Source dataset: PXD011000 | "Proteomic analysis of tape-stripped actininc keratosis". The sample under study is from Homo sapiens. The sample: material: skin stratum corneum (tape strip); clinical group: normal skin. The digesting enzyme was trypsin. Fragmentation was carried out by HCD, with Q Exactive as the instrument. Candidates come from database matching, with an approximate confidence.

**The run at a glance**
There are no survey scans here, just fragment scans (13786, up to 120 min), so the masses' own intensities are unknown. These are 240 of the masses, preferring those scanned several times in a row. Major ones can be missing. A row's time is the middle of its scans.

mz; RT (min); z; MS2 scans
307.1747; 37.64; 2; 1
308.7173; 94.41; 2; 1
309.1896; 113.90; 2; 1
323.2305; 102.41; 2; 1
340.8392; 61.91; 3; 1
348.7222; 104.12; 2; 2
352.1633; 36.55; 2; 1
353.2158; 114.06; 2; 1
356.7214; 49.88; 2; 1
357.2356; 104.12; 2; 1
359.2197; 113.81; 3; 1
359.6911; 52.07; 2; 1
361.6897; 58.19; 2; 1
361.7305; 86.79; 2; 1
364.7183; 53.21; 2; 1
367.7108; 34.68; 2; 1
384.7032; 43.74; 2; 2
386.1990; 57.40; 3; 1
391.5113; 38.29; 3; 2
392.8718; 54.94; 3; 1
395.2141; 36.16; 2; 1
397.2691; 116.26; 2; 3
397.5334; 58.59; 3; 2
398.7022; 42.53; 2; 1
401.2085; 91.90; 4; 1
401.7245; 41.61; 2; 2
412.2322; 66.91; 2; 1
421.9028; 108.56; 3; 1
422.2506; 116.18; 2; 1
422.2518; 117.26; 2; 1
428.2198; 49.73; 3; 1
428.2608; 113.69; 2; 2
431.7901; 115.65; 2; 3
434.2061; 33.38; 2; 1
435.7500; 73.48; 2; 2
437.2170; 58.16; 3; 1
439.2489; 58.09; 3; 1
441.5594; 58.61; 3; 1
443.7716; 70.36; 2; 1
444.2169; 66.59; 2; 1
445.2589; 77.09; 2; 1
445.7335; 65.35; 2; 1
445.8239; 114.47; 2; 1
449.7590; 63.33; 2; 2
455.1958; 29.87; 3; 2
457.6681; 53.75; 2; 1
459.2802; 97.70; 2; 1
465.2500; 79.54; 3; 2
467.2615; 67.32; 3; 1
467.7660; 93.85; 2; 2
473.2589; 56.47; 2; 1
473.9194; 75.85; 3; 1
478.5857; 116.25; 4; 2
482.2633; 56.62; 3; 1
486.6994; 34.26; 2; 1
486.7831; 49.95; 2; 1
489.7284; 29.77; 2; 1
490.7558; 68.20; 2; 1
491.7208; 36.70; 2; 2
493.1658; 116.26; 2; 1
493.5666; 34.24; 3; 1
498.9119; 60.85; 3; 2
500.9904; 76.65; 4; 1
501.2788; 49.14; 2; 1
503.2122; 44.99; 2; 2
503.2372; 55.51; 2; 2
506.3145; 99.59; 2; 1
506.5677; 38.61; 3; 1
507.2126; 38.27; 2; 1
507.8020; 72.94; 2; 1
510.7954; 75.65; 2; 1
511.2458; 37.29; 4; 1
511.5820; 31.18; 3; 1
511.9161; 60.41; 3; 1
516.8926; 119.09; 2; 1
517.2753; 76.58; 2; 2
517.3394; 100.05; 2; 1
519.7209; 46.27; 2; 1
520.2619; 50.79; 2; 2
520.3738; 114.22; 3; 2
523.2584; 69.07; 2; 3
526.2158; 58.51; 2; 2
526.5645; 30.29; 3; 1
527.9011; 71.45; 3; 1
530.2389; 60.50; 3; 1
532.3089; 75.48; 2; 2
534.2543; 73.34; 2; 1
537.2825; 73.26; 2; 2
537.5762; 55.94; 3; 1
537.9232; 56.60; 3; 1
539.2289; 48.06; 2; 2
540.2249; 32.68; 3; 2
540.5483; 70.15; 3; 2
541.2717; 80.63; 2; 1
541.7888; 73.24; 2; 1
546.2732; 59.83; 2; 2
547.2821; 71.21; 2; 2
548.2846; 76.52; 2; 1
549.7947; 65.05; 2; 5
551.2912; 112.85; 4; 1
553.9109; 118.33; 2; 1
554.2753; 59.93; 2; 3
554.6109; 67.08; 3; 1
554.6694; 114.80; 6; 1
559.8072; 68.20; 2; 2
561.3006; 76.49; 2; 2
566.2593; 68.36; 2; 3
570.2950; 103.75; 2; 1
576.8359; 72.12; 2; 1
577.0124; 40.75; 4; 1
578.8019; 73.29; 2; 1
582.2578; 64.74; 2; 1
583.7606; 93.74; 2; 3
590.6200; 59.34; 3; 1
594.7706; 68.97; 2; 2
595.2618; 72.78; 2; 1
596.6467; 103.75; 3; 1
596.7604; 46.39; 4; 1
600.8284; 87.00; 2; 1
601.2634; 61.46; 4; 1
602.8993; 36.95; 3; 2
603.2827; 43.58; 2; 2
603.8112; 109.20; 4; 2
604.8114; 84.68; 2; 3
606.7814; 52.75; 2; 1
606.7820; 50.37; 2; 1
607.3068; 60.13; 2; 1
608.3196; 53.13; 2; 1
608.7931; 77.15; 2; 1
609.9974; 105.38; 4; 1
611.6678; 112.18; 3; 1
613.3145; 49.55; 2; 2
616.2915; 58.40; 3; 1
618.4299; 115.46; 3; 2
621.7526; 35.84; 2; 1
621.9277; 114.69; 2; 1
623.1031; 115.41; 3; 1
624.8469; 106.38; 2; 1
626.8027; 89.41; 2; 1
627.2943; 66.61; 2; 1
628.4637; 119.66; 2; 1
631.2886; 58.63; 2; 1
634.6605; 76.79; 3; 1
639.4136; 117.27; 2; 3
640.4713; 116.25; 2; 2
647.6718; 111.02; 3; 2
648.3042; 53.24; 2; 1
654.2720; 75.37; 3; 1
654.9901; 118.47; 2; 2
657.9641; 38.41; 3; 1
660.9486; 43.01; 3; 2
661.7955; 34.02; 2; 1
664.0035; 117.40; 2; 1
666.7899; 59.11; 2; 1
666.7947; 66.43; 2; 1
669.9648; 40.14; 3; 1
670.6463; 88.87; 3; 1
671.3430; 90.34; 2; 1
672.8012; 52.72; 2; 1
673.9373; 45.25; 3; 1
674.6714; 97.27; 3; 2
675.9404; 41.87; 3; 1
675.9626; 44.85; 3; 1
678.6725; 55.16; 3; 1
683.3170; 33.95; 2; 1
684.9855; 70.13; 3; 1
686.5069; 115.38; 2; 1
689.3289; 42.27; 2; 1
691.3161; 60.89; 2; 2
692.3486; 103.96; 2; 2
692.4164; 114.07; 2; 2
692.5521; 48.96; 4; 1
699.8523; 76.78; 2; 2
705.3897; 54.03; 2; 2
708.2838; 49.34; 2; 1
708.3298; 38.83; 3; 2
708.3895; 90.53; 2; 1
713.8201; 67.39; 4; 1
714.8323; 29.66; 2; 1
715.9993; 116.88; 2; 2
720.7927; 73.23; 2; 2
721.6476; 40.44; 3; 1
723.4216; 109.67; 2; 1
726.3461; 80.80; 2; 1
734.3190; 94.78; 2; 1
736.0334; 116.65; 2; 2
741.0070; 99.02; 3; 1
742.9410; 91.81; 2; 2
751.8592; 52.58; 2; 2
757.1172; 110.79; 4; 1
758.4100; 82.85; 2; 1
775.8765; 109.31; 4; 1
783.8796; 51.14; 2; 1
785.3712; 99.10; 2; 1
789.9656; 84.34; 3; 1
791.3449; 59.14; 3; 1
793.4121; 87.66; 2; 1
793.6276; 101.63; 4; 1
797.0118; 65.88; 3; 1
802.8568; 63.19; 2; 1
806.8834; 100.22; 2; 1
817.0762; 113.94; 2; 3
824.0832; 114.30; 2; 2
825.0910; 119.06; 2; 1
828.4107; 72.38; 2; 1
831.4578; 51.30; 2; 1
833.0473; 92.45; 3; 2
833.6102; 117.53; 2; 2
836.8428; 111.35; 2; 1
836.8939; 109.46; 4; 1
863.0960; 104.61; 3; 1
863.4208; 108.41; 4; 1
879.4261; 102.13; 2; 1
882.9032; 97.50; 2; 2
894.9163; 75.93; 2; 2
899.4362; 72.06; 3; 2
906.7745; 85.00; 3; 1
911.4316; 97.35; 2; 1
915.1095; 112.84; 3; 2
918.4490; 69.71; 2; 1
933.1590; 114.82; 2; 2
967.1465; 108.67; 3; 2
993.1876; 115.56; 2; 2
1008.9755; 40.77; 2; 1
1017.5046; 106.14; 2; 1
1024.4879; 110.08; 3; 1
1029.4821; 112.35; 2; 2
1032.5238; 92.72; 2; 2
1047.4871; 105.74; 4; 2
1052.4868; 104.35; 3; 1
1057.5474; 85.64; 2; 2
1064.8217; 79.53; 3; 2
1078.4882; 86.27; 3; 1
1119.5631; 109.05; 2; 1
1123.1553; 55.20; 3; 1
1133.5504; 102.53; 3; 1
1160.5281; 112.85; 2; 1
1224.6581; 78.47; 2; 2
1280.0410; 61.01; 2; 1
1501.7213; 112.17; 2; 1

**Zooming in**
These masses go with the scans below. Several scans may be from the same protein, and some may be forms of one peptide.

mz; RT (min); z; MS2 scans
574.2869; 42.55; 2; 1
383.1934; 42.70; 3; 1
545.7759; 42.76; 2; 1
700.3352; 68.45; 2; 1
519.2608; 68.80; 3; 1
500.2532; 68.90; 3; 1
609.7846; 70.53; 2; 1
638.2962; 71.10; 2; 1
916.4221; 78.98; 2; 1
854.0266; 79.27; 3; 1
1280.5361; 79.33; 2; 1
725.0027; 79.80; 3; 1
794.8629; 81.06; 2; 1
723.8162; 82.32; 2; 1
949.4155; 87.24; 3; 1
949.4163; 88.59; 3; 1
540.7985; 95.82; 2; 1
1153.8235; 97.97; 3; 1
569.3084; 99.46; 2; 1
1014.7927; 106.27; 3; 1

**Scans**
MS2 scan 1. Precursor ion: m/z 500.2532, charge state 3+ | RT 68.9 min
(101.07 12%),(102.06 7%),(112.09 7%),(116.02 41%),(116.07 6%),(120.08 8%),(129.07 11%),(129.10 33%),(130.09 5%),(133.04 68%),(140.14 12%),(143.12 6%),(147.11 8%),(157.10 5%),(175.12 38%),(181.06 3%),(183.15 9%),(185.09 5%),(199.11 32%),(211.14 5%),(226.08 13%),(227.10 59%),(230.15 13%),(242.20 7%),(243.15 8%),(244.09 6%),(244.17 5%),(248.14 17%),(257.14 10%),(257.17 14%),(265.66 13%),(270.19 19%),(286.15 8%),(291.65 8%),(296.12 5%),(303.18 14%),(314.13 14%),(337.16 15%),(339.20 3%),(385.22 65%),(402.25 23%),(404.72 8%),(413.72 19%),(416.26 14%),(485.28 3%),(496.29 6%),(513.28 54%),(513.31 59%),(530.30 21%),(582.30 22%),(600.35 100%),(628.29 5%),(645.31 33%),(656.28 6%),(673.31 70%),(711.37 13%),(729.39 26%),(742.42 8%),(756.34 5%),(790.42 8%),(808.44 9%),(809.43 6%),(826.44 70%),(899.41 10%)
Candidates, best first:
1. RLDQC[Carbamidomethyl]PESPLQR [high]
Source protein: Keratinocyte proline-rich protein (KPRP, Q5T749) (or a close relative)
Ion assignments: 600.35 y5; 826.44 y7; 673.31 b5; 133.04 C(cam) immonium; 385.22 b3; 513.31 y4; 227.10 PE internal; 513.28 b4; 175.12 y1; 645.31 a5; 199.11 PE-CO internal; 729.39 y6; 270.19 b2; 413.72 y7^2; 248.14 b4-H2O^2; 337.16 b5^2; 257.17 y4^2; 314.13 PES internal; 303.18 y2; 416.26 y3; 711.37 y6-H2O; 101.07 Q immonium; 899.41 b7; 257.14 b4^2; 183.15 PL-CO internal; 808.44 y7-H2O; 286.15 y2-NH3; 404.72 y7-H2O^2; 242.20 a2; 112.09 R-NH3 immonium; 102.06 E immonium; 496.29 y4-NH3; 656.28 b5-NH3; 809.43 y7-NH3; 244.09 DQ internal; 296.12 PES-H2O internal; 185.09 SP internal; 157.10 SP-CO internal; 211.14 PL internal; 339.20 PLQ internal; 485.28 a4

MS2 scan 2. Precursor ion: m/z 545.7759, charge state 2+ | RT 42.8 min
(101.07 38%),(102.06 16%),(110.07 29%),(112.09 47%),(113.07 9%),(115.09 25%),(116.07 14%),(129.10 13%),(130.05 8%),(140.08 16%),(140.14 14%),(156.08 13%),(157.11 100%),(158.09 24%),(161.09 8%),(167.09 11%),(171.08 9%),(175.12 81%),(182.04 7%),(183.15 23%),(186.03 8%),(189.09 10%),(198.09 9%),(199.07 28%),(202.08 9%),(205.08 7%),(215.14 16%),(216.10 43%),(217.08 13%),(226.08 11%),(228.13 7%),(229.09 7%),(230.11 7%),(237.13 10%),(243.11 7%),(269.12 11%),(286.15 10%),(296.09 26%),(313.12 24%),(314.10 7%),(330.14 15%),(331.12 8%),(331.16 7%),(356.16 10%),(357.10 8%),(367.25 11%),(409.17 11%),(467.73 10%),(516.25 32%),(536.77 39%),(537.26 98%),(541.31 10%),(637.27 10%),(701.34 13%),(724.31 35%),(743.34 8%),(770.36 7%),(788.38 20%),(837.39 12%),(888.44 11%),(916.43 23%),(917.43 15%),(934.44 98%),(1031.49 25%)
Candidates, best first:
1. RPISSC[Carbamidomethyl]SQR [high]
Source protein: Keratinocyte proline-rich protein (KPRP, Q5T749) (or a close relative)
Ion assignments: 157.11 y1-H2O; 537.26 parent-NH3^2; 934.44 y8; 175.12 y1; 112.09 R-NH3 immonium; 216.10 SQ internal; 536.77 parent-H2O^2; 101.07 Q immonium; 724.31 y6; 158.09 y1-NH3; 916.43 b8; 788.38 b7; 917.43 y8-NH3; 701.34 b6; 837.39 y7; 888.44 a8; 367.25 b3; 286.15 y2-NH3; 467.73 y8^2; 637.27 y5; 237.13 b2-NH3; 541.31 b5; 198.09 SQ-H2O internal; 770.36 b7-H2O

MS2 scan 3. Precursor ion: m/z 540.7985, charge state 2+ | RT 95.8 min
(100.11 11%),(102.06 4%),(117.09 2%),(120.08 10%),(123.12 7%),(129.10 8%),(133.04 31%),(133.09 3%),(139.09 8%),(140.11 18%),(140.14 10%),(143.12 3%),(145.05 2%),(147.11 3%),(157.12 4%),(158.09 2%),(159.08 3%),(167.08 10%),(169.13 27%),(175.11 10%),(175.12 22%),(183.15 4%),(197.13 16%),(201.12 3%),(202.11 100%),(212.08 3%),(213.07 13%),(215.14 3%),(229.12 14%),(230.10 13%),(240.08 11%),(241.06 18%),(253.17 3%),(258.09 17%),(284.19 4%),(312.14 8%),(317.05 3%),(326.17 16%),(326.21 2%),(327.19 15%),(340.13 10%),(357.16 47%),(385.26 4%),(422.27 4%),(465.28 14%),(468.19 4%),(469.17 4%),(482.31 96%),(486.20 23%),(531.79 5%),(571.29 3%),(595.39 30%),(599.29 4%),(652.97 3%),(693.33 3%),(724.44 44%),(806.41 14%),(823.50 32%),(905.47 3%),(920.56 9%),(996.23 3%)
Candidates, best first:
1. C[Carbamidomethyl]PVEIPPIR [high]
Source protein: Keratinocyte proline-rich protein (KPRP, Q5T749) (or a close relative)
Ion assignments: 482.31 y4; 357.16 b3; 724.44 y6; 823.50 y7; 133.04 a1; 595.39 y5; 169.13 PV-CO internal; 486.20 b4; 175.12 y1; 258.09 b2; 197.13 PV internal; 326.17 PVE internal; 465.28 y4-NH3; 229.12 VE internal; 230.10 a2; 240.08 b2-H2O; 920.56 y8; 531.79 parent-H2O^2; 385.26 y3; 599.29 b5; 102.06 E immonium; 468.19 b4-H2O; 201.12 VE-CO internal; 571.29 a5; 158.09 y1-NH3

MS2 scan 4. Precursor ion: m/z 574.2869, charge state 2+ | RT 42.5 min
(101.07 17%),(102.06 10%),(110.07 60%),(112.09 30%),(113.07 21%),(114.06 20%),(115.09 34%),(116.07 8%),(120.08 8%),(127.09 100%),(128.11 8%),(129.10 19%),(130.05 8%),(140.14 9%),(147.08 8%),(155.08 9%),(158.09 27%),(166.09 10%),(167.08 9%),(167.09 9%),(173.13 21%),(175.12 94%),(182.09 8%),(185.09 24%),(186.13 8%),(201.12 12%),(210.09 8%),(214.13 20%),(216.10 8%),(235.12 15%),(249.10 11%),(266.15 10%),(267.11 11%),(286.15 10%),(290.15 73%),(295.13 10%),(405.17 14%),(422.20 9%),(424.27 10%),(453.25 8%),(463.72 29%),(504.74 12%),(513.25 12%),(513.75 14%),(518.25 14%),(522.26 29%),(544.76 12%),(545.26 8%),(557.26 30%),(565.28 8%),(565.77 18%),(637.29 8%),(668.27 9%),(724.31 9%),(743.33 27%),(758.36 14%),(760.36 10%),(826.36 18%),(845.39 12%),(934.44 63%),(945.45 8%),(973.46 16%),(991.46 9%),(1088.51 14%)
Relative to scan 2, this peptide measures about 57.02 Da heavier. The peaks in common include scan 2's y1, y6 and y8. Shifted by that mass: that scan's b3 to 424.27, b6 to 758.36, b7 to 845.39, b8 to 973.46.
Candidates, best first:
1. [Carbamidomethyl]-RPISSC[Carbamidomethyl]SQR [medium]
Source protein: Keratinocyte proline-rich protein (KPRP, Q5T749) (or a close relative), if the peptide is right
Ion assignments: 175.12 y1; 934.44 y8; 112.09 R-NH3 immonium; 158.09 y1-NH3; 214.13 b1; 565.77 parent-NH3^2; 101.07 Q immonium; 973.46 b8; 758.36 b6; 845.39 b7; 267.11 y4-NH3^2; 286.15 y2-NH3; 424.27 b3; 724.31 y6; 565.28 parent-H2O^2; 186.13 a1

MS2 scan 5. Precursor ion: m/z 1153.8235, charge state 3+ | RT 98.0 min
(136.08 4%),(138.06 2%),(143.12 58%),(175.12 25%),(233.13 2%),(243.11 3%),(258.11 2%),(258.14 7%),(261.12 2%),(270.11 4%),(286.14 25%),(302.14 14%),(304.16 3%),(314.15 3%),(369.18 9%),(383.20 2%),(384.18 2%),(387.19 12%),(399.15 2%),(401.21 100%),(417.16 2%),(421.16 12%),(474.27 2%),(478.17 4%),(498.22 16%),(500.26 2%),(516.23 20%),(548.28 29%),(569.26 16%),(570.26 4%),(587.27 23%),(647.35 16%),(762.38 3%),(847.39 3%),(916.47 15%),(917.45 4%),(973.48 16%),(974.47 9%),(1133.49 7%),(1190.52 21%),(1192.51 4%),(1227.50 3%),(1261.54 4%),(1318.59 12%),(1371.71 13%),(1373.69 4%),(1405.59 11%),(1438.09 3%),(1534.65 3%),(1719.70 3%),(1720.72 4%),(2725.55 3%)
Candidates, best first:
1. [Carbamidomethyl]-LDTEAPYC[Carbamidomethyl]GPSSYNQGQESGAGC[Carbamidomethyl]GPGDVFPER [medium]
Source protein: Keratinocyte proline-rich protein (KPRP, Q5T749) (or a close relative), if the peptide is right
Ion assignments: 401.21 y3; 143.12 a1; 548.28 y4; 286.14 b2; 175.12 y1; 587.27 b5; 1190.52 y11; 516.23 b4; 647.35 y5; 498.22 b4-H2O; 973.48 y9; 569.26 b5-H2O; 302.14 TEA internal; 1318.59 y13; 387.19 b3; 421.16 PYC[Carbamidomethyl] internal; 369.18 b3-H2O; 258.14 a2; 136.08 Y immonium; 270.11 PGD internal; 1534.65 y15; 243.11 NQ internal; 304.16 y2; 762.38 y6; 847.39 b7; 314.15 QGQ internal; 233.13 PY-CO internal; 417.16 DTEA internal; 384.18 y3-NH3; 261.12 PY internal; 258.11 QE internal; 383.20 y3-H2O

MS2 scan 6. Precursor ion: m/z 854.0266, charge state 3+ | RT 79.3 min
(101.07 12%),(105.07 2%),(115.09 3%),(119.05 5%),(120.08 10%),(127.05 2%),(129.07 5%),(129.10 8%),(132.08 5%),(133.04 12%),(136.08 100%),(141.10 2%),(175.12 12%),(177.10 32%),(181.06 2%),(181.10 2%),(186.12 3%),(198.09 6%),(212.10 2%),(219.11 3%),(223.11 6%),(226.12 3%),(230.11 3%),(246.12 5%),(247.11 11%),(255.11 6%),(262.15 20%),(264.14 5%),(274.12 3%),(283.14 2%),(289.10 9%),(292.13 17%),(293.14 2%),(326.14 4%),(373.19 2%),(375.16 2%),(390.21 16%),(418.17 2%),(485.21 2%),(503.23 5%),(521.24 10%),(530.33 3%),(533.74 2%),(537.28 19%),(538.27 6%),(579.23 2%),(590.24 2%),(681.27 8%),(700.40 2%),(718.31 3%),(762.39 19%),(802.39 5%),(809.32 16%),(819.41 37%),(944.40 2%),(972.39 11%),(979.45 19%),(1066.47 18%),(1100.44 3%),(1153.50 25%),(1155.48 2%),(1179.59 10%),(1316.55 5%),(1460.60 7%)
Candidates, best first:
1. [Carbamidomethyl]-FSTQC[Carbamidomethyl]QYQGSYSSC[Carbamidomethyl]GPQFQSR [medium]
Source protein: Keratinocyte proline-rich protein (KPRP, Q5T749) (or a close relative), if the peptide is right
Ion assignments: 136.08 Y immonium; 819.41 y7; 177.10 a1; 1153.50 y10; 262.15 y2; 762.39 y6; 979.45 y8; 537.28 y4; 1066.47 y9; 292.13 b2; 809.32 b6; 390.21 y3; 175.12 y1; 101.07 Q immonium; 133.04 C(cam) immonium; 972.39 b7; 120.08 F immonium; 521.24 b4; 289.10 QC[Carbamidomethyl] internal; 681.27 b5; 1460.60 y13; 503.23 b4-H2O; 802.39 y7-NH3; 1316.55 y11; 264.14 a2; 230.11 TQ internal; 274.12 b2-H2O; 1100.44 b8; 226.12 PQ internal; 373.19 y3-NH3; 375.16 b3-H2O; 533.74 y9^2; 283.14 GPQ internal; 212.10 TQ-H2O internal

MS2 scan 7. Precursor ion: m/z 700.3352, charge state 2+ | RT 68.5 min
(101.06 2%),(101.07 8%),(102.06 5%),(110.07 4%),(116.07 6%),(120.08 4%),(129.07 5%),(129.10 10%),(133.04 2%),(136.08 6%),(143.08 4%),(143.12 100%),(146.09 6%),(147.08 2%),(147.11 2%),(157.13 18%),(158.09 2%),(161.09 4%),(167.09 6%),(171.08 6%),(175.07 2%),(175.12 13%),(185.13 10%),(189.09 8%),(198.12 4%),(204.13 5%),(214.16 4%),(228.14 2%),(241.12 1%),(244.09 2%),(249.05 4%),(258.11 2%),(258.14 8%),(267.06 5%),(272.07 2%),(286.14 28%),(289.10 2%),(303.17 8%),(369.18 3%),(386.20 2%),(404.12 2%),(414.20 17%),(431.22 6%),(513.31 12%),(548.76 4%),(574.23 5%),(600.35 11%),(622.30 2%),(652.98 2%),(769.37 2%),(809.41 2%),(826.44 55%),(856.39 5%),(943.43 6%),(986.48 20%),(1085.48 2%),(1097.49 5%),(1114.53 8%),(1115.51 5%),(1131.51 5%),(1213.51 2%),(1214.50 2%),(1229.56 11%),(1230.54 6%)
Relative to scan 1, this peptide measures about 99.08 Da lighter. Recurring here: that scan's y1, y4, y5 and y7. Moved by the same mass: that scan's b3 to 286.14 (b2 here), b4 to 414.20 (b3 here), b5 to 574.23 (b4 here).
Candidates, best first:
1. [Carbamidomethyl]-LDQC[Carbamidomethyl]PESPLQR [fairly high]
Source protein: Keratinocyte proline-rich protein (KPRP, Q5T749) (or a close relative)
Ion assignments: 143.12 a1; 826.44 y7; 286.14 b2; 986.48 y8; 414.20 b3; 175.12 y1; 513.31 y4; 600.35 y5; 1229.56 y10; 258.14 a2; 101.07 Q immonium; 1114.53 y9; 574.23 b4; 102.06 E immonium; 1097.49 b9; 548.76 y9-H2O^2; 289.10 QC[Carbamidomethyl] internal; 244.09 DQ internal; 158.09 y1-NH3; 386.20 a3; 809.41 y7-NH3; 133.04 C(cam) immonium; 404.12 DQC[Carbamidomethyl] internal

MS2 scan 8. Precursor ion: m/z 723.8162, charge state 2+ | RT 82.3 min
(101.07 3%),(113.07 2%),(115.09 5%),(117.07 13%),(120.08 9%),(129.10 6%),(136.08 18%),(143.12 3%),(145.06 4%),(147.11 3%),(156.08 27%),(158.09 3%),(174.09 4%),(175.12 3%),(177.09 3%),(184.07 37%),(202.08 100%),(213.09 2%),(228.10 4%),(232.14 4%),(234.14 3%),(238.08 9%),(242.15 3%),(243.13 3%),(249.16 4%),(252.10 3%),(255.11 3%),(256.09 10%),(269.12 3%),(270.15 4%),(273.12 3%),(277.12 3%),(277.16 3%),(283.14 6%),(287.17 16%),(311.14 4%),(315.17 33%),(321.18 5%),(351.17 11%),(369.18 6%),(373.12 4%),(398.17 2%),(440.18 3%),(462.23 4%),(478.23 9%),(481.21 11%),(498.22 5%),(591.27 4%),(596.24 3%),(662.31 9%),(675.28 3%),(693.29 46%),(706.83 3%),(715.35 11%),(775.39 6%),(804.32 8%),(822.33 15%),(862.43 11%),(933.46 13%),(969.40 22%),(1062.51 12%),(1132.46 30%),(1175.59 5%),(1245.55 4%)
Candidates, best first:
1. [Carbamidomethyl]-SGIYFEPDC[Carbamidomethyl]SSK [fairly high]
Source protein: Cathepsin L2 (CTSV, O60911)
Ion assignments: 202.08 b2; 693.29 y6; 184.07 b2-H2O; 315.17 b3; 1132.46 y9; 969.40 y8; 136.08 Y immonium; 287.17 a3; 822.33 y7; 117.07 a1; 481.21 y4; 120.08 F immonium; 478.23 b4; 804.32 y7-H2O; 283.14 YF-CO internal; 129.10 y1-H2O; 321.18 y3; 174.09 a2; 373.12 PDC[Carbamidomethyl] internal; 311.14 YF internal; 249.16 IY-CO internal; 145.06 b1; 1245.55 y10; 675.28 y6-H2O; 147.11 y1; 277.16 IY internal; 440.18 YFE internal; 234.14 y2; 596.24 y5; 277.12 FE internal; 213.09 PD internal

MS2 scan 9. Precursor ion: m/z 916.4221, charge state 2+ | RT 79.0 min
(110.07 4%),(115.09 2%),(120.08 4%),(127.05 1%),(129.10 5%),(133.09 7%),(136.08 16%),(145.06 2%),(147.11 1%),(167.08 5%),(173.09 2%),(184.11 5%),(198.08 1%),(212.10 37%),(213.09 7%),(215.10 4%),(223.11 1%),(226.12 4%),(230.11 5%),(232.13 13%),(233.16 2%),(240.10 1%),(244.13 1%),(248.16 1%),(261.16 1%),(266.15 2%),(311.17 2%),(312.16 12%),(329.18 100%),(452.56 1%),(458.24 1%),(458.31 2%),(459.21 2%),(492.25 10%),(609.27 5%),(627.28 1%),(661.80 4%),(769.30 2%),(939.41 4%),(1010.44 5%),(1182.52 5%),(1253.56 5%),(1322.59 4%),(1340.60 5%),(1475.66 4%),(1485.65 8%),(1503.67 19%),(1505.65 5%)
Candidates, best first:
1. DKNNHC[Carbamidomethyl]GIATAASYPNV [high]
Source protein: Cathepsin L2 (CTSV, O60911)
Ion assignments: 329.18 y3; 212.10 PN internal; 1503.67 b14; 136.08 Y immonium; 232.13 y2; 312.16 y3-NH3; 492.25 y4; 1485.65 b14-H2O; 230.11 AAS internal; 184.11 PN-CO internal; 1253.56 b12; 1182.52 b11; 1010.44 b9; 1340.60 b13; 609.27 b5; 215.10 y2-NH3; 661.80 b13-H2O^2; 939.41 b8; 1322.59 b13-H2O; 110.07 H immonium; 226.12 b2-H2O; 1475.66 a14; 173.09 AT internal; 769.30 b6; 311.17 y3-H2O; 244.13 b2; 627.28 b12^2

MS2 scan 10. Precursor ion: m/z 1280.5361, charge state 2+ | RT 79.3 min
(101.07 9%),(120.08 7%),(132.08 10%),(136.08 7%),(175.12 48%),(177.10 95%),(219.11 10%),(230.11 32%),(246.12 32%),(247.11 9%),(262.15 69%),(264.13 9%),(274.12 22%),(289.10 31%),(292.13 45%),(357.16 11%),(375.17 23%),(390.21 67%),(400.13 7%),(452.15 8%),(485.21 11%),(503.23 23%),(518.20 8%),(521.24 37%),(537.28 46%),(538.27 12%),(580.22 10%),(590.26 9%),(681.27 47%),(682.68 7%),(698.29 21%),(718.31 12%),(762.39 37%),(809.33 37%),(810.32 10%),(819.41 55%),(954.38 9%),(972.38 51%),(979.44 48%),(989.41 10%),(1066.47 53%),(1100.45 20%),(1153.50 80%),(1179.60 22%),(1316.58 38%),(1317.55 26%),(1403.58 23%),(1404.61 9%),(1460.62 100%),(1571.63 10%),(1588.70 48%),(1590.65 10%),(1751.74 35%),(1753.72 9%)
Candidates, best first:
1. [Carbamidomethyl]-FSTQC[Carbamidomethyl]QYQGSYSSC[Carbamidomethyl]GPQFQSR [medium]
Source protein: Keratinocyte proline-rich protein (KPRP, Q5T749) (or a close relative), if the peptide is right
Ion assignments: 1460.62 y13; 177.10 a1; 1153.50 y10; 262.15 y2; 390.21 y3; 819.41 y7; 1066.47 y9; 972.38 b7; 979.44 y8; 1588.70 y14; 175.12 y1; 681.27 b5; 537.28 y4; 292.13 b2; 1316.58 y11; 521.24 b4; 809.33 b6; 762.39 y6; 1751.74 y15; 230.11 TQ internal; 289.10 QC[Carbamidomethyl] internal; 375.17 b3-H2O; 503.23 b4-H2O; 274.12 b2-H2O; 1100.45 b8; 580.22 QC[Carbamidomethyl]QY internal; 954.38 b7-H2O; 101.07 Q immonium; 264.13 a2; 518.20 TQC[Carbamidomethyl]Q internal; 120.08 F immonium; 136.08 Y immonium

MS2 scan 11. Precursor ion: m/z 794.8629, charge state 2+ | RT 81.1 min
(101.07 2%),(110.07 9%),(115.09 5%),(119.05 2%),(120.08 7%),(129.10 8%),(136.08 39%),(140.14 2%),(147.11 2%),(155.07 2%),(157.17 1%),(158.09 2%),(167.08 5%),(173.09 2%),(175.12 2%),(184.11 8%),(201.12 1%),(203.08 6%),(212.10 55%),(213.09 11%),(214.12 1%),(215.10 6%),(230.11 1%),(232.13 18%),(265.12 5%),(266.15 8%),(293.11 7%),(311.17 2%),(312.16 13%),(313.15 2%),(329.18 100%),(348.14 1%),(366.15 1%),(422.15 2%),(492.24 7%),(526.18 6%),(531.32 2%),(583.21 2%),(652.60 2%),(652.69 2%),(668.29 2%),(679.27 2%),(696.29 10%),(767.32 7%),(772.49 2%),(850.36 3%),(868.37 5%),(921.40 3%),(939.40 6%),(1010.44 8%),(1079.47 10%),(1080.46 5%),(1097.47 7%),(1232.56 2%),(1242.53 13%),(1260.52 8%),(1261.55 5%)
Against scan 9, this peptide measures about 243.12 Da lighter. The peaks in common include scan 9's y2, y3 and y4. Moved by the same mass: scan 9's b5 to 366.15 (b3 here), b6 to 526.18 (b4 here), b8 to 696.29 (b6 here), b9 to 767.32 (b7 here), b11 to 939.40 (b9 here).
Candidates, best first:
1. NNHC[Carbamidomethyl]GIATAASYPNV [high]
Source protein: Cathepsin L2 (CTSV, O60911)
Ion assignments: 329.18 y3; 212.10 PN internal; 136.08 Y immonium; 232.13 y2; 312.16 y3-NH3; 1242.53 b12-H2O; 1079.47 b11-H2O; 696.29 b6; 110.07 H immonium; 184.11 PN-CO internal; 1260.52 b12; 1010.44 b10; 1097.47 b11; 767.32 b7; 492.24 y4; 939.40 b9; 215.10 y2-NH3; 526.18 b4; 868.37 b8; 1080.46 b11-NH3; 850.36 b8-H2O; 921.40 b9-H2O; 311.17 y3-H2O; 583.21 b5; 668.29 a6; 679.27 b6-NH3; 173.09 AT internal; 366.15 b3; 348.14 b3-H2O; 230.11 AAS internal; 214.12 y2-H2O

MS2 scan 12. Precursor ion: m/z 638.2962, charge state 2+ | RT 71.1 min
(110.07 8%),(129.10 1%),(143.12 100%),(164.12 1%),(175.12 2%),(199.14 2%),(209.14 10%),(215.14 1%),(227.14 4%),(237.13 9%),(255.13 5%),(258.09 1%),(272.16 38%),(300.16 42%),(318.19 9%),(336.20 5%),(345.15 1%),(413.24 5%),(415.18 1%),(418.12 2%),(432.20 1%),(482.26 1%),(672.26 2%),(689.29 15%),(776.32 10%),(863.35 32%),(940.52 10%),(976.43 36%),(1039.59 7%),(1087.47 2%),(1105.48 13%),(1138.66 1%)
Candidates, best first:
1. [Carbamidomethyl]-IEISSPC[Carbamidomethyl]C[Carbamidomethyl]PR [fairly high]
Source protein: Keratinocyte proline-rich protein (KPRP, Q5T749) (or a close relative)
Ion assignments: 143.12 a1; 300.16 b2; 272.16 a2; 976.43 y8; 863.35 y7; 689.29 y5; 1105.48 y9; 776.32 y6; 413.24 b3; 175.12 y1; 1087.47 y9-H2O; 672.26 y5-NH3; 418.12 PC[Carbamidomethyl]C[Carbamidomethyl] internal; 482.26 b4-H2O; 432.20 y3; 415.18 y3-NH3; 258.09 PC[Carbamidomethyl] internal; 345.15 y5^2

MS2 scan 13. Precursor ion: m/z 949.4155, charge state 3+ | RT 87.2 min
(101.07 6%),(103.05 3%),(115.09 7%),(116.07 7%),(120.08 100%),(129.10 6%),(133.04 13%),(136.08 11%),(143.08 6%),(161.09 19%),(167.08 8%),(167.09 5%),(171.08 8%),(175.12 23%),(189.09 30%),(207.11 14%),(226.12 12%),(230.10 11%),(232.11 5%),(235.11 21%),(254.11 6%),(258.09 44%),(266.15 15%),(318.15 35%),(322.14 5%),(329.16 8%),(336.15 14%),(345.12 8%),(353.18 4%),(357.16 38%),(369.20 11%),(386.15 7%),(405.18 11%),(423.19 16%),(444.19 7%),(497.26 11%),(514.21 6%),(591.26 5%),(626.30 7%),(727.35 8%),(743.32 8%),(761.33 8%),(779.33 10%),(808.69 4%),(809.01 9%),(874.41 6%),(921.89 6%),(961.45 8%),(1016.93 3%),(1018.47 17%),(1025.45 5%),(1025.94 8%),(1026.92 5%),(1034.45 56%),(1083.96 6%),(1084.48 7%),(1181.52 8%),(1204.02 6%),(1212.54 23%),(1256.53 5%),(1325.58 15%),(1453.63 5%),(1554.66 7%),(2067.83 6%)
Candidates, best first:
1. TSFSPC[Carbamidomethyl]VPQC[Carbamidomethyl]QTQGSYGSFTEQH[Carbamidomethyl]R [fairly high]
Source protein: Keratinocyte proline-rich protein (KPRP, Q5T749) (or a close relative)
Ion assignments: 120.08 F immonium; 1034.45 y17^2; 258.09 PC[Carbamidomethyl] internal; 357.16 PC[Carbamidomethyl]V internal; 318.15 b3-H2O; 189.09 b2; 175.12 y1; 1212.54 y20^2; 235.11 SF internal; 161.09 a2; 1018.47 y8; 423.19 b4; 1325.58 y11; 207.11 SF-CO internal; 336.15 b3; 133.04 C(cam) immonium; 226.12 PQ internal; 369.20 y2; 136.08 Y immonium; 230.10 PC[Carbamidomethyl]-CO internal; 405.18 b4-H2O; 497.26 y3; 779.33 b7; 1025.94 y17-NH3^2; 961.45 y7; 761.33 b7-H2O; 1181.52 y9; 345.12 SPC[Carbamidomethyl] internal; 727.35 y5; 171.08 b2-H2O; 743.32 PQC[Carbamidomethyl]QTQ internal; 444.19 SPC[Carbamidomethyl]V internal; 626.30 y4; 386.15 PQC[Carbamidomethyl] internal; 1204.02 y20-NH3^2; 514.21 PQC[Carbamidomethyl]Q internal; 101.07 Q immonium; 921.89 y15^2; 874.41 y6; 1025.45 y17-H2O^2; 591.26 y9^2; 322.14 SFS internal; 1453.63 y12

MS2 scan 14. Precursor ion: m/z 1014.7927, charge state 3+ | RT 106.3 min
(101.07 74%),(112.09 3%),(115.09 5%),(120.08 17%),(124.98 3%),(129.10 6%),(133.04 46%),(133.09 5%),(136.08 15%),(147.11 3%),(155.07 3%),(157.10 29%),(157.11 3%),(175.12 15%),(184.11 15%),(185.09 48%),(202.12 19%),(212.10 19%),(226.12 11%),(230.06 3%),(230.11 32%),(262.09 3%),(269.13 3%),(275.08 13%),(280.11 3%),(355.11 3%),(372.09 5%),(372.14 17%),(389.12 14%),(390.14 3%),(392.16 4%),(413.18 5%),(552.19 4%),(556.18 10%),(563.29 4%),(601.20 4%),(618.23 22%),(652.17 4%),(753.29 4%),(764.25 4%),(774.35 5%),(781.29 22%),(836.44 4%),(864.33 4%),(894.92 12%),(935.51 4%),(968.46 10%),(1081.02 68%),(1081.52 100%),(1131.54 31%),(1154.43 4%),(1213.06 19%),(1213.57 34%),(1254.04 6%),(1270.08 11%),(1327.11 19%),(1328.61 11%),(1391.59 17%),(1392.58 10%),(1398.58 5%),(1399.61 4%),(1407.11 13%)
Candidates, best first:
1. [Carbamidomethyl]-ATC[Carbamidomethyl]NNYTPQFQLRPSYSSC[Carbamidomethyl]FPQYR [medium]
Source protein: Keratinocyte proline-rich protein (KPRP, Q5T749) (or a close relative), if the peptide is right
Ion assignments: 1081.52 y17^2 iso1; 101.07 a1; 1081.02 y17^2; 185.09 PS internal; 133.04 C(cam) immonium; 1213.57 y19^2 iso1; 230.11 b2; 1131.54 y18^2; 157.10 PS-CO internal; 618.23 b5; 781.29 b6; 212.10 b2-H2O; 202.12 a2; 1327.11 y21^2; 1213.06 y19^2; 1391.59 y11; 372.14 b3-H2O; 120.08 F immonium; 175.12 y1; 136.08 Y immonium; 389.12 C[Carbamidomethyl]NN internal; 275.08 C[Carbamidomethyl]N internal; 1407.11 y22^2; 894.92 y14^2; 1270.08 y20^2; 226.12 PQ internal; 968.46 y15^2; 774.35 y12^2; 563.29 y4; 552.19 C[Carbamidomethyl]NNY internal; 392.16 NNY internal; 864.33 b7-H2O; 753.29 a6; 764.25 b6-NH3; 601.20 b5-NH3; 157.11 y1-H2O; 390.14 b3; 112.09 R-NH3 immonium

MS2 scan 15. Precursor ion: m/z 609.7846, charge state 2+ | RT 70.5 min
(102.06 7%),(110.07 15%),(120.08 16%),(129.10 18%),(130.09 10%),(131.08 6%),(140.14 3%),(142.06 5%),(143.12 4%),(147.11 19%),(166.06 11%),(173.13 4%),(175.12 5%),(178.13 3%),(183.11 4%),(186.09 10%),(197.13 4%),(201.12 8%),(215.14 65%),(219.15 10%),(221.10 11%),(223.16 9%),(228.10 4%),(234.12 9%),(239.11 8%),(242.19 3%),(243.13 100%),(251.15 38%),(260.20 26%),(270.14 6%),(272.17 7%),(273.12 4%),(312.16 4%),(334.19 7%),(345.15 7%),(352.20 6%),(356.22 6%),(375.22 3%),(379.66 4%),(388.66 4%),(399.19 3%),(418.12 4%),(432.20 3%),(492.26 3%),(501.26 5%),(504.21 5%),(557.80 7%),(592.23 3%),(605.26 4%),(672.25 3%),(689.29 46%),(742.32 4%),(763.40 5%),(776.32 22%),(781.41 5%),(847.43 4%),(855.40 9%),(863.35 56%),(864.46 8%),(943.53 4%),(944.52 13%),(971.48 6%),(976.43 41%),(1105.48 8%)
Relative to scan 12, the neutral mass is about 57.02 Da lighter. Recurring here: that scan's y1, y3, y5, y5^2, y6, y7, y8 and y9. Moved by the same mass: scan 12's b2 to 243.13, b3 to 356.22.
Candidates, best first:
1. IEISSPC[Carbamidomethyl]C[Carbamidomethyl]PR [high]
Source protein: Keratinocyte proline-rich protein (KPRP, Q5T749) (or a close relative)
Ion assignments: 243.13 b2; 215.14 a2; 863.35 y7; 689.29 y5; 976.43 y8; 776.32 y6; 201.12 IS internal; 1105.48 y9; 272.17 y2; 345.15 y5^2; 102.06 E immonium; 356.22 b3; 175.12 y1; 418.12 PC[Carbamidomethyl]C[Carbamidomethyl] internal; 173.13 IS-CO internal; 183.11 IS-H2O internal; 379.66 y6-H2O^2; 388.66 y6^2; 592.23 y4; 432.20 y3; 672.25 y5-NH3

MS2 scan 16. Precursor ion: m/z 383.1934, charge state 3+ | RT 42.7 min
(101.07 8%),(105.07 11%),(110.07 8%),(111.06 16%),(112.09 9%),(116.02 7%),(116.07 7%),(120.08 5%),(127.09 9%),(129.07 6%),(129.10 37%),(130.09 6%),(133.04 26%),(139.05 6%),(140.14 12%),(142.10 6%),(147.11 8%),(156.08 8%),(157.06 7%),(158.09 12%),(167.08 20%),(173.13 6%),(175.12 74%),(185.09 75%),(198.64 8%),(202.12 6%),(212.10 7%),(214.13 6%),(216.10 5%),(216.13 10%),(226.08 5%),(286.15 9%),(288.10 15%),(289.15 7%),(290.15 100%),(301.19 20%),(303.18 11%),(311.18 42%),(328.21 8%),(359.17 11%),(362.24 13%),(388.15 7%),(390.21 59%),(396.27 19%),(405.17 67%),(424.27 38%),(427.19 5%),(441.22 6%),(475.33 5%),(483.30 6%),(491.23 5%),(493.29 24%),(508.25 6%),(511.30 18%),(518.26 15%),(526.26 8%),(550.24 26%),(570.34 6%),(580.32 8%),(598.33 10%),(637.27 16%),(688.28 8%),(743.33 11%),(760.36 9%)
Relative to scan 2, the neutral mass is about 57.02 Da heavier. Shared peaks include scan 2's y1 and y5. Moved by the same mass: that scan's b3 to 424.27, b5 to 598.33.
Candidates, best first:
1. [Carbamidomethyl]-RPISSC[Carbamidomethyl]SQR [medium]
Source protein: Keratinocyte proline-rich protein (KPRP, Q5T749) (or a close relative), if the peptide is right
Ion assignments: 175.12 y1; 390.21 y3; 311.18 b2; 424.27 b3; 550.24 y4; 133.04 C(cam) immonium; 493.29 b4-H2O; 396.27 a3; 511.30 b4; 637.27 y5; 158.09 y1-NH3; 303.18 y2; 598.33 b5; 112.09 R-NH3 immonium; 286.15 y2-NH3; 580.32 b5-H2O; 101.07 Q immonium; 570.34 a5; 483.30 a4; 214.13 b1

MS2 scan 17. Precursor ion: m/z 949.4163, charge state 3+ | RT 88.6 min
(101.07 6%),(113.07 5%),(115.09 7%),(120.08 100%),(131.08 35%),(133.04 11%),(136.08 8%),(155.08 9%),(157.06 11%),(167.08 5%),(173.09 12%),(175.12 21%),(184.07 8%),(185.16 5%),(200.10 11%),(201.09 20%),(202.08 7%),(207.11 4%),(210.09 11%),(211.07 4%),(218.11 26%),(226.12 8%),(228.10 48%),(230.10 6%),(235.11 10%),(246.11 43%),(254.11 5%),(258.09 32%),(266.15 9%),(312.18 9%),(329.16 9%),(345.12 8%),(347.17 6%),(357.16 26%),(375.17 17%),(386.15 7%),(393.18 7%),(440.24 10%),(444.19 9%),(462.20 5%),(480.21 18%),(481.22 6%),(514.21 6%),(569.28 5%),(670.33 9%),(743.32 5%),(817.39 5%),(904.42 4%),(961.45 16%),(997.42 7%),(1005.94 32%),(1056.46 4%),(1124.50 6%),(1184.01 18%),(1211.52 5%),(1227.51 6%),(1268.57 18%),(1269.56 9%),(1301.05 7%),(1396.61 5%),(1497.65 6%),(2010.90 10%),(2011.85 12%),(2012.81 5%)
Candidates, best first:
1. [Carbamidomethyl]-TSFSPC[Carbamidomethyl]VPQC[Carbamidomethyl]QTQGSYGSFTEQHR [medium]
Source protein: Keratinocyte proline-rich protein (KPRP, Q5T749) (or a close relative), if the peptide is right
Ion assignments: 120.08 F immonium; 228.10 b2-H2O; 246.11 b2; 131.08 a1; 258.09 PC[Carbamidomethyl] internal; 1005.94 y17^2; 357.16 PC[Carbamidomethyl]V internal; 218.11 a2; 175.12 y1; 480.21 b4; 1268.57 y11; 1184.01 y20^2; 375.17 b3-H2O; 961.45 y8; 2011.85 b18-H2O; 133.04 C(cam) immonium; 235.11 SF internal; 2010.90 y17; 440.24 y3; 670.33 y5; 444.19 SPC[Carbamidomethyl]V internal; 312.18 y2; 136.08 Y immonium; 345.12 SPC[Carbamidomethyl] internal; 226.12 PQ internal; 386.15 PQC[Carbamidomethyl] internal; 393.18 b3; 997.42 y17-NH3^2; 1301.05 y22^2; 1124.50 y9; 1227.51 y21^2; 1497.65 y13; 101.07 Q immonium; 514.21 PQC[Carbamidomethyl]Q internal; 230.10 PC[Carbamidomethyl]-CO internal; 481.22 y8^2; 462.20 b4-H2O; 817.39 y6; 743.32 PQC[Carbamidomethyl]QTQ internal; 569.28 y4; 2012.81 b18-NH3; 1396.61 y12; 207.11 SF-CO internal; 904.42 y7

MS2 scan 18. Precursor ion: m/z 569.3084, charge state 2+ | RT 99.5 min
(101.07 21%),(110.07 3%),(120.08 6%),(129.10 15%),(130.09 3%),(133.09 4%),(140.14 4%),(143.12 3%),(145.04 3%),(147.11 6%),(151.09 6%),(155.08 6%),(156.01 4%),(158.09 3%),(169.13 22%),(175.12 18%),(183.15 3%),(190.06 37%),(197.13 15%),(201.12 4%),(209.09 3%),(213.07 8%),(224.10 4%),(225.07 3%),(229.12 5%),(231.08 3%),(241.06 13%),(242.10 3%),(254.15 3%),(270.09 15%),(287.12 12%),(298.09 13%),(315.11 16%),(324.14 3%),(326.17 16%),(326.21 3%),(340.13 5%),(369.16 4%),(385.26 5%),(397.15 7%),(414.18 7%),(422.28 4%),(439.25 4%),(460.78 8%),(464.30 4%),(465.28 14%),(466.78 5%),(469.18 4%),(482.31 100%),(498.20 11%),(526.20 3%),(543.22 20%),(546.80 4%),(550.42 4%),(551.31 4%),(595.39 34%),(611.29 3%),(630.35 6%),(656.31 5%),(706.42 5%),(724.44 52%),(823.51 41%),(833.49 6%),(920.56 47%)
Relative to scan 3, this peptide measures about 57.02 Da heavier. Recurring here: scan 3's y1, y3, y4, y5, y6, y7 and y8. Moved by the same mass: scan 3's b2 to 315.11, b3 to 414.18, b4 to 543.22, b5 to 656.31.
Candidates, best first:
1. [Carbamidomethyl]-C[Carbamidomethyl]PVEIPPIR [fairly high]
Source protein: Keratinocyte proline-rich protein (KPRP, Q5T749) (or a close relative)
Ion assignments: 482.31 y4; 724.44 y6; 920.56 y8; 823.51 y7; 190.06 a1; 595.39 y5; 169.13 PV-CO internal; 543.22 b4; 175.12 y1; 326.17 PVE internal; 315.11 b2; 197.13 PV internal; 465.28 y4-NH3; 287.12 a2; 460.78 y8^2; 414.18 b3; 385.26 y3; 229.12 VE internal; 706.42 y6-H2O; 656.31 b5; 201.12 VE-CO internal; 439.25 PVEI internal; 464.30 y4-H2O; 158.09 y1-NH3

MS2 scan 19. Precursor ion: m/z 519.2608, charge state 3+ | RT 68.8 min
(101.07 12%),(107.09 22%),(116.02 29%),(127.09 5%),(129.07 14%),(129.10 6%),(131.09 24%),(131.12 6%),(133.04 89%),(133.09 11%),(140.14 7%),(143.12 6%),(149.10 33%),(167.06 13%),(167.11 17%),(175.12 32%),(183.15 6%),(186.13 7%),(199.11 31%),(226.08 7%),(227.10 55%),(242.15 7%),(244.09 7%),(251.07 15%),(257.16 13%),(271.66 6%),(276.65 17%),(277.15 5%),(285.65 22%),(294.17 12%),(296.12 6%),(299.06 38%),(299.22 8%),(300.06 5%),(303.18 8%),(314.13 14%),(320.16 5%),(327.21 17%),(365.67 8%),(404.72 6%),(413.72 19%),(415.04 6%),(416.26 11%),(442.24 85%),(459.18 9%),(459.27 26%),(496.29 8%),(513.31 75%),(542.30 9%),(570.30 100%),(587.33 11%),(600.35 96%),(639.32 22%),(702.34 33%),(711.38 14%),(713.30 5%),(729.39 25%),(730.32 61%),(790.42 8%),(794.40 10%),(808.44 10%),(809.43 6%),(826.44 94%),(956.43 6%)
Relative to scan 1, this peptide measures about 57.02 Da heavier. The peaks in common include that scan's y2, y3, y4, y4^2, y5, y6, y7 and y7^2. Moved by the same mass, divided by the ion's charge: that scan's b2 to 327.21, b3 to 442.24, b4 to 570.30, b4^2 to 285.65, b5 to 730.32.
Candidates, best first:
1. [Carbamidomethyl]-RLDQC[Carbamidomethyl]PESPLQR [medium]
Source protein: Keratinocyte proline-rich protein (KPRP, Q5T749) (or a close relative), if the peptide is right
Ion assignments: 570.30 b4; 600.35 y5; 826.44 y7; 133.04 C(cam) immonium; 442.24 b3; 513.31 y4; 730.32 b5; 227.10 PE internal; 702.34 a5; 175.12 y1; 199.11 PE-CO internal; 729.39 y6; 285.65 b4^2; 413.72 y7^2; 276.65 b4-H2O^2; 327.21 b2; 314.13 PES internal; 711.38 y6-H2O; 257.16 y4^2; 101.07 Q immonium; 416.26 y3; 808.44 y7-H2O; 542.30 a4; 303.18 y2; 365.67 b5^2; 299.22 a2; 244.09 DQ internal; 186.13 a1; 242.15 LQ internal; 404.72 y7-H2O^2; 296.12 PES-H2O internal; 956.43 b7; 713.30 b5-NH3

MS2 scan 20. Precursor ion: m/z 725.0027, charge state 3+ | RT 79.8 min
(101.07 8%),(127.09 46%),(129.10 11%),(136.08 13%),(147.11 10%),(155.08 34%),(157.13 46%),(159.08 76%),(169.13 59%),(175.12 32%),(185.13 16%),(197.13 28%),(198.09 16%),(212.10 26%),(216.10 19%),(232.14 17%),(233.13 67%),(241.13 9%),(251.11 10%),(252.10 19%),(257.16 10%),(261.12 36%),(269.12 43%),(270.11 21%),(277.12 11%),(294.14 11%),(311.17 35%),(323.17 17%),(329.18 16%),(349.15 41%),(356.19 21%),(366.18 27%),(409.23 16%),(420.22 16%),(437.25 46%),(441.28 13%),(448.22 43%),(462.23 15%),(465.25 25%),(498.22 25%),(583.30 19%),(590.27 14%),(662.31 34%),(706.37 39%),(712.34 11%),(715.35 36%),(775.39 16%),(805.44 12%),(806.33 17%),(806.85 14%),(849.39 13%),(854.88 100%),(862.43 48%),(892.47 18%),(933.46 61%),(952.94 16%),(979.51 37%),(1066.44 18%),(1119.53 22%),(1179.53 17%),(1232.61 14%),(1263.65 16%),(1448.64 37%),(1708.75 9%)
Candidates, best first:
1. GPNPVPYPGDLGC[Carbamidomethyl]HESSPHR [high]
Source protein: Keratinocyte proline-rich protein (KPRP, Q5T749) (or a close relative)
Ion assignments: 854.88 y15^2; 127.09 a2; 437.25 a5; 269.12 b3; 448.22 b5-NH3; 349.15 b4-NH3; 1448.64 y13; 311.17 NPV internal; 155.08 b2; 175.12 y1; 366.18 b4; 465.25 b5; 270.11 PGD internal; 252.10 b3-NH3; 583.30 y5; 1066.44 y9; 1179.53 y10; 409.23 y3; 952.94 y17^2; 590.27 y10^2; 136.08 Y immonium; 849.39 y7; 712.34 y6; 251.11 b3-H2O; 241.13 a3; 1708.75 y15

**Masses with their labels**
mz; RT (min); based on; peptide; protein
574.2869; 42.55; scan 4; [Carbamidomethyl]-RPISSC[Carbamidomethyl]SQR (uncertain); KPRP (or a close relative), if the peptide is right
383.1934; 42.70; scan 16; [Carbamidomethyl]-RPISSC[Carbamidomethyl]SQR (uncertain); KPRP (or a close relative), if the peptide is right
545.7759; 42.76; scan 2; RPISSC[Carbamidomethyl]SQR; KPRP (or a close relative)
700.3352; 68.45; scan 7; [Carbamidomethyl]-LDQC[Carbamidomethyl]PESPLQR; KPRP (or a close relative)
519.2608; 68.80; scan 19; [Carbamidomethyl]-RLDQC[Carbamidomethyl]PESPLQR (uncertain); KPRP (or a close relative), if the peptide is right
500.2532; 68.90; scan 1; RLDQC[Carbamidomethyl]PESPLQR; KPRP (or a close relative)
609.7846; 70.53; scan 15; IEISSPC[Carbamidomethyl]C[Carbamidomethyl]PR; KPRP (or a close relative)
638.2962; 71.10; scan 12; [Carbamidomethyl]-IEISSPC[Carbamidomethyl]C[Carbamidomethyl]PR; KPRP (or a close relative)
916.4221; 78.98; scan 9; DKNNHC[Carbamidomethyl]GIATAASYPNV; CTSV
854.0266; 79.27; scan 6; [Carbamidomethyl]-FSTQC[Carbamidomethyl]QYQGSYSSC[Carbamidomethyl]GPQFQSR (uncertain); KPRP (or a close relative), if the peptide is right
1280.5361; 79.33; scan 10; [Carbamidomethyl]-FSTQC[Carbamidomethyl]QYQGSYSSC[Carbamidomethyl]GPQFQSR (uncertain); KPRP (or a close relative), if the peptide is right
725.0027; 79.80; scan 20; GPNPVPYPGDLGC[Carbamidomethyl]HESSPHR; KPRP (or a close relative)
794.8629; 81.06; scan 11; NNHC[Carbamidomethyl]GIATAASYPNV; CTSV
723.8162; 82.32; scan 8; [Carbamidomethyl]-SGIYFEPDC[Carbamidomethyl]SSK; CTSV
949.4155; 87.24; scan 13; TSFSPC[Carbamidomethyl]VPQC[Carbamidomethyl]QTQGSYGSFTEQH[Carbamidomethyl]R; KPRP (or a close relative)
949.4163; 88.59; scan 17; [Carbamidomethyl]-TSFSPC[Carbamidomethyl]VPQC[Carbamidomethyl]QTQGSYGSFTEQHR (uncertain); KPRP (or a close relative), if the peptide is right
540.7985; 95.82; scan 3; C[Carbamidomethyl]PVEIPPIR; KPRP (or a close relative)
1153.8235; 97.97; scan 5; [Carbamidomethyl]-LDTEAPYC[Carbamidomethyl]GPSSYNQGQESGAGC[Carbamidomethyl]GPGDVFPER (uncertain); KPRP (or a close relative), if the peptide is right
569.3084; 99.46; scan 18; [Carbamidomethyl]-C[Carbamidomethyl]PVEIPPIR; KPRP (or a close relative)
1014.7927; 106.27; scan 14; [Carbamidomethyl]-ATC[Carbamidomethyl]NNYTPQFQLRPSYSSC[Carbamidomethyl]FPQYR (uncertain); KPRP (or a close relative), if the peptide is right

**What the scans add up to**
- Scans 1, 2, 3, 7, 12, 13, 15, 18 and 20: 7 peptides of Keratinocyte proline-rich protein (KPRP, Q5T749). These scans cover residues 225-248, 312-320, 327-336, 343-351, 387-398 and 503-522 of its 579 residues. Scans 4, 5, 6, 10, 14, 16, 17 and 19 may belong here too.
- Scans 8, 9 and 11: 3 peptides of Cathepsin L2 (CTSV, O60911). These scans cover residues 262-273 and 318-334 of its 334 residues.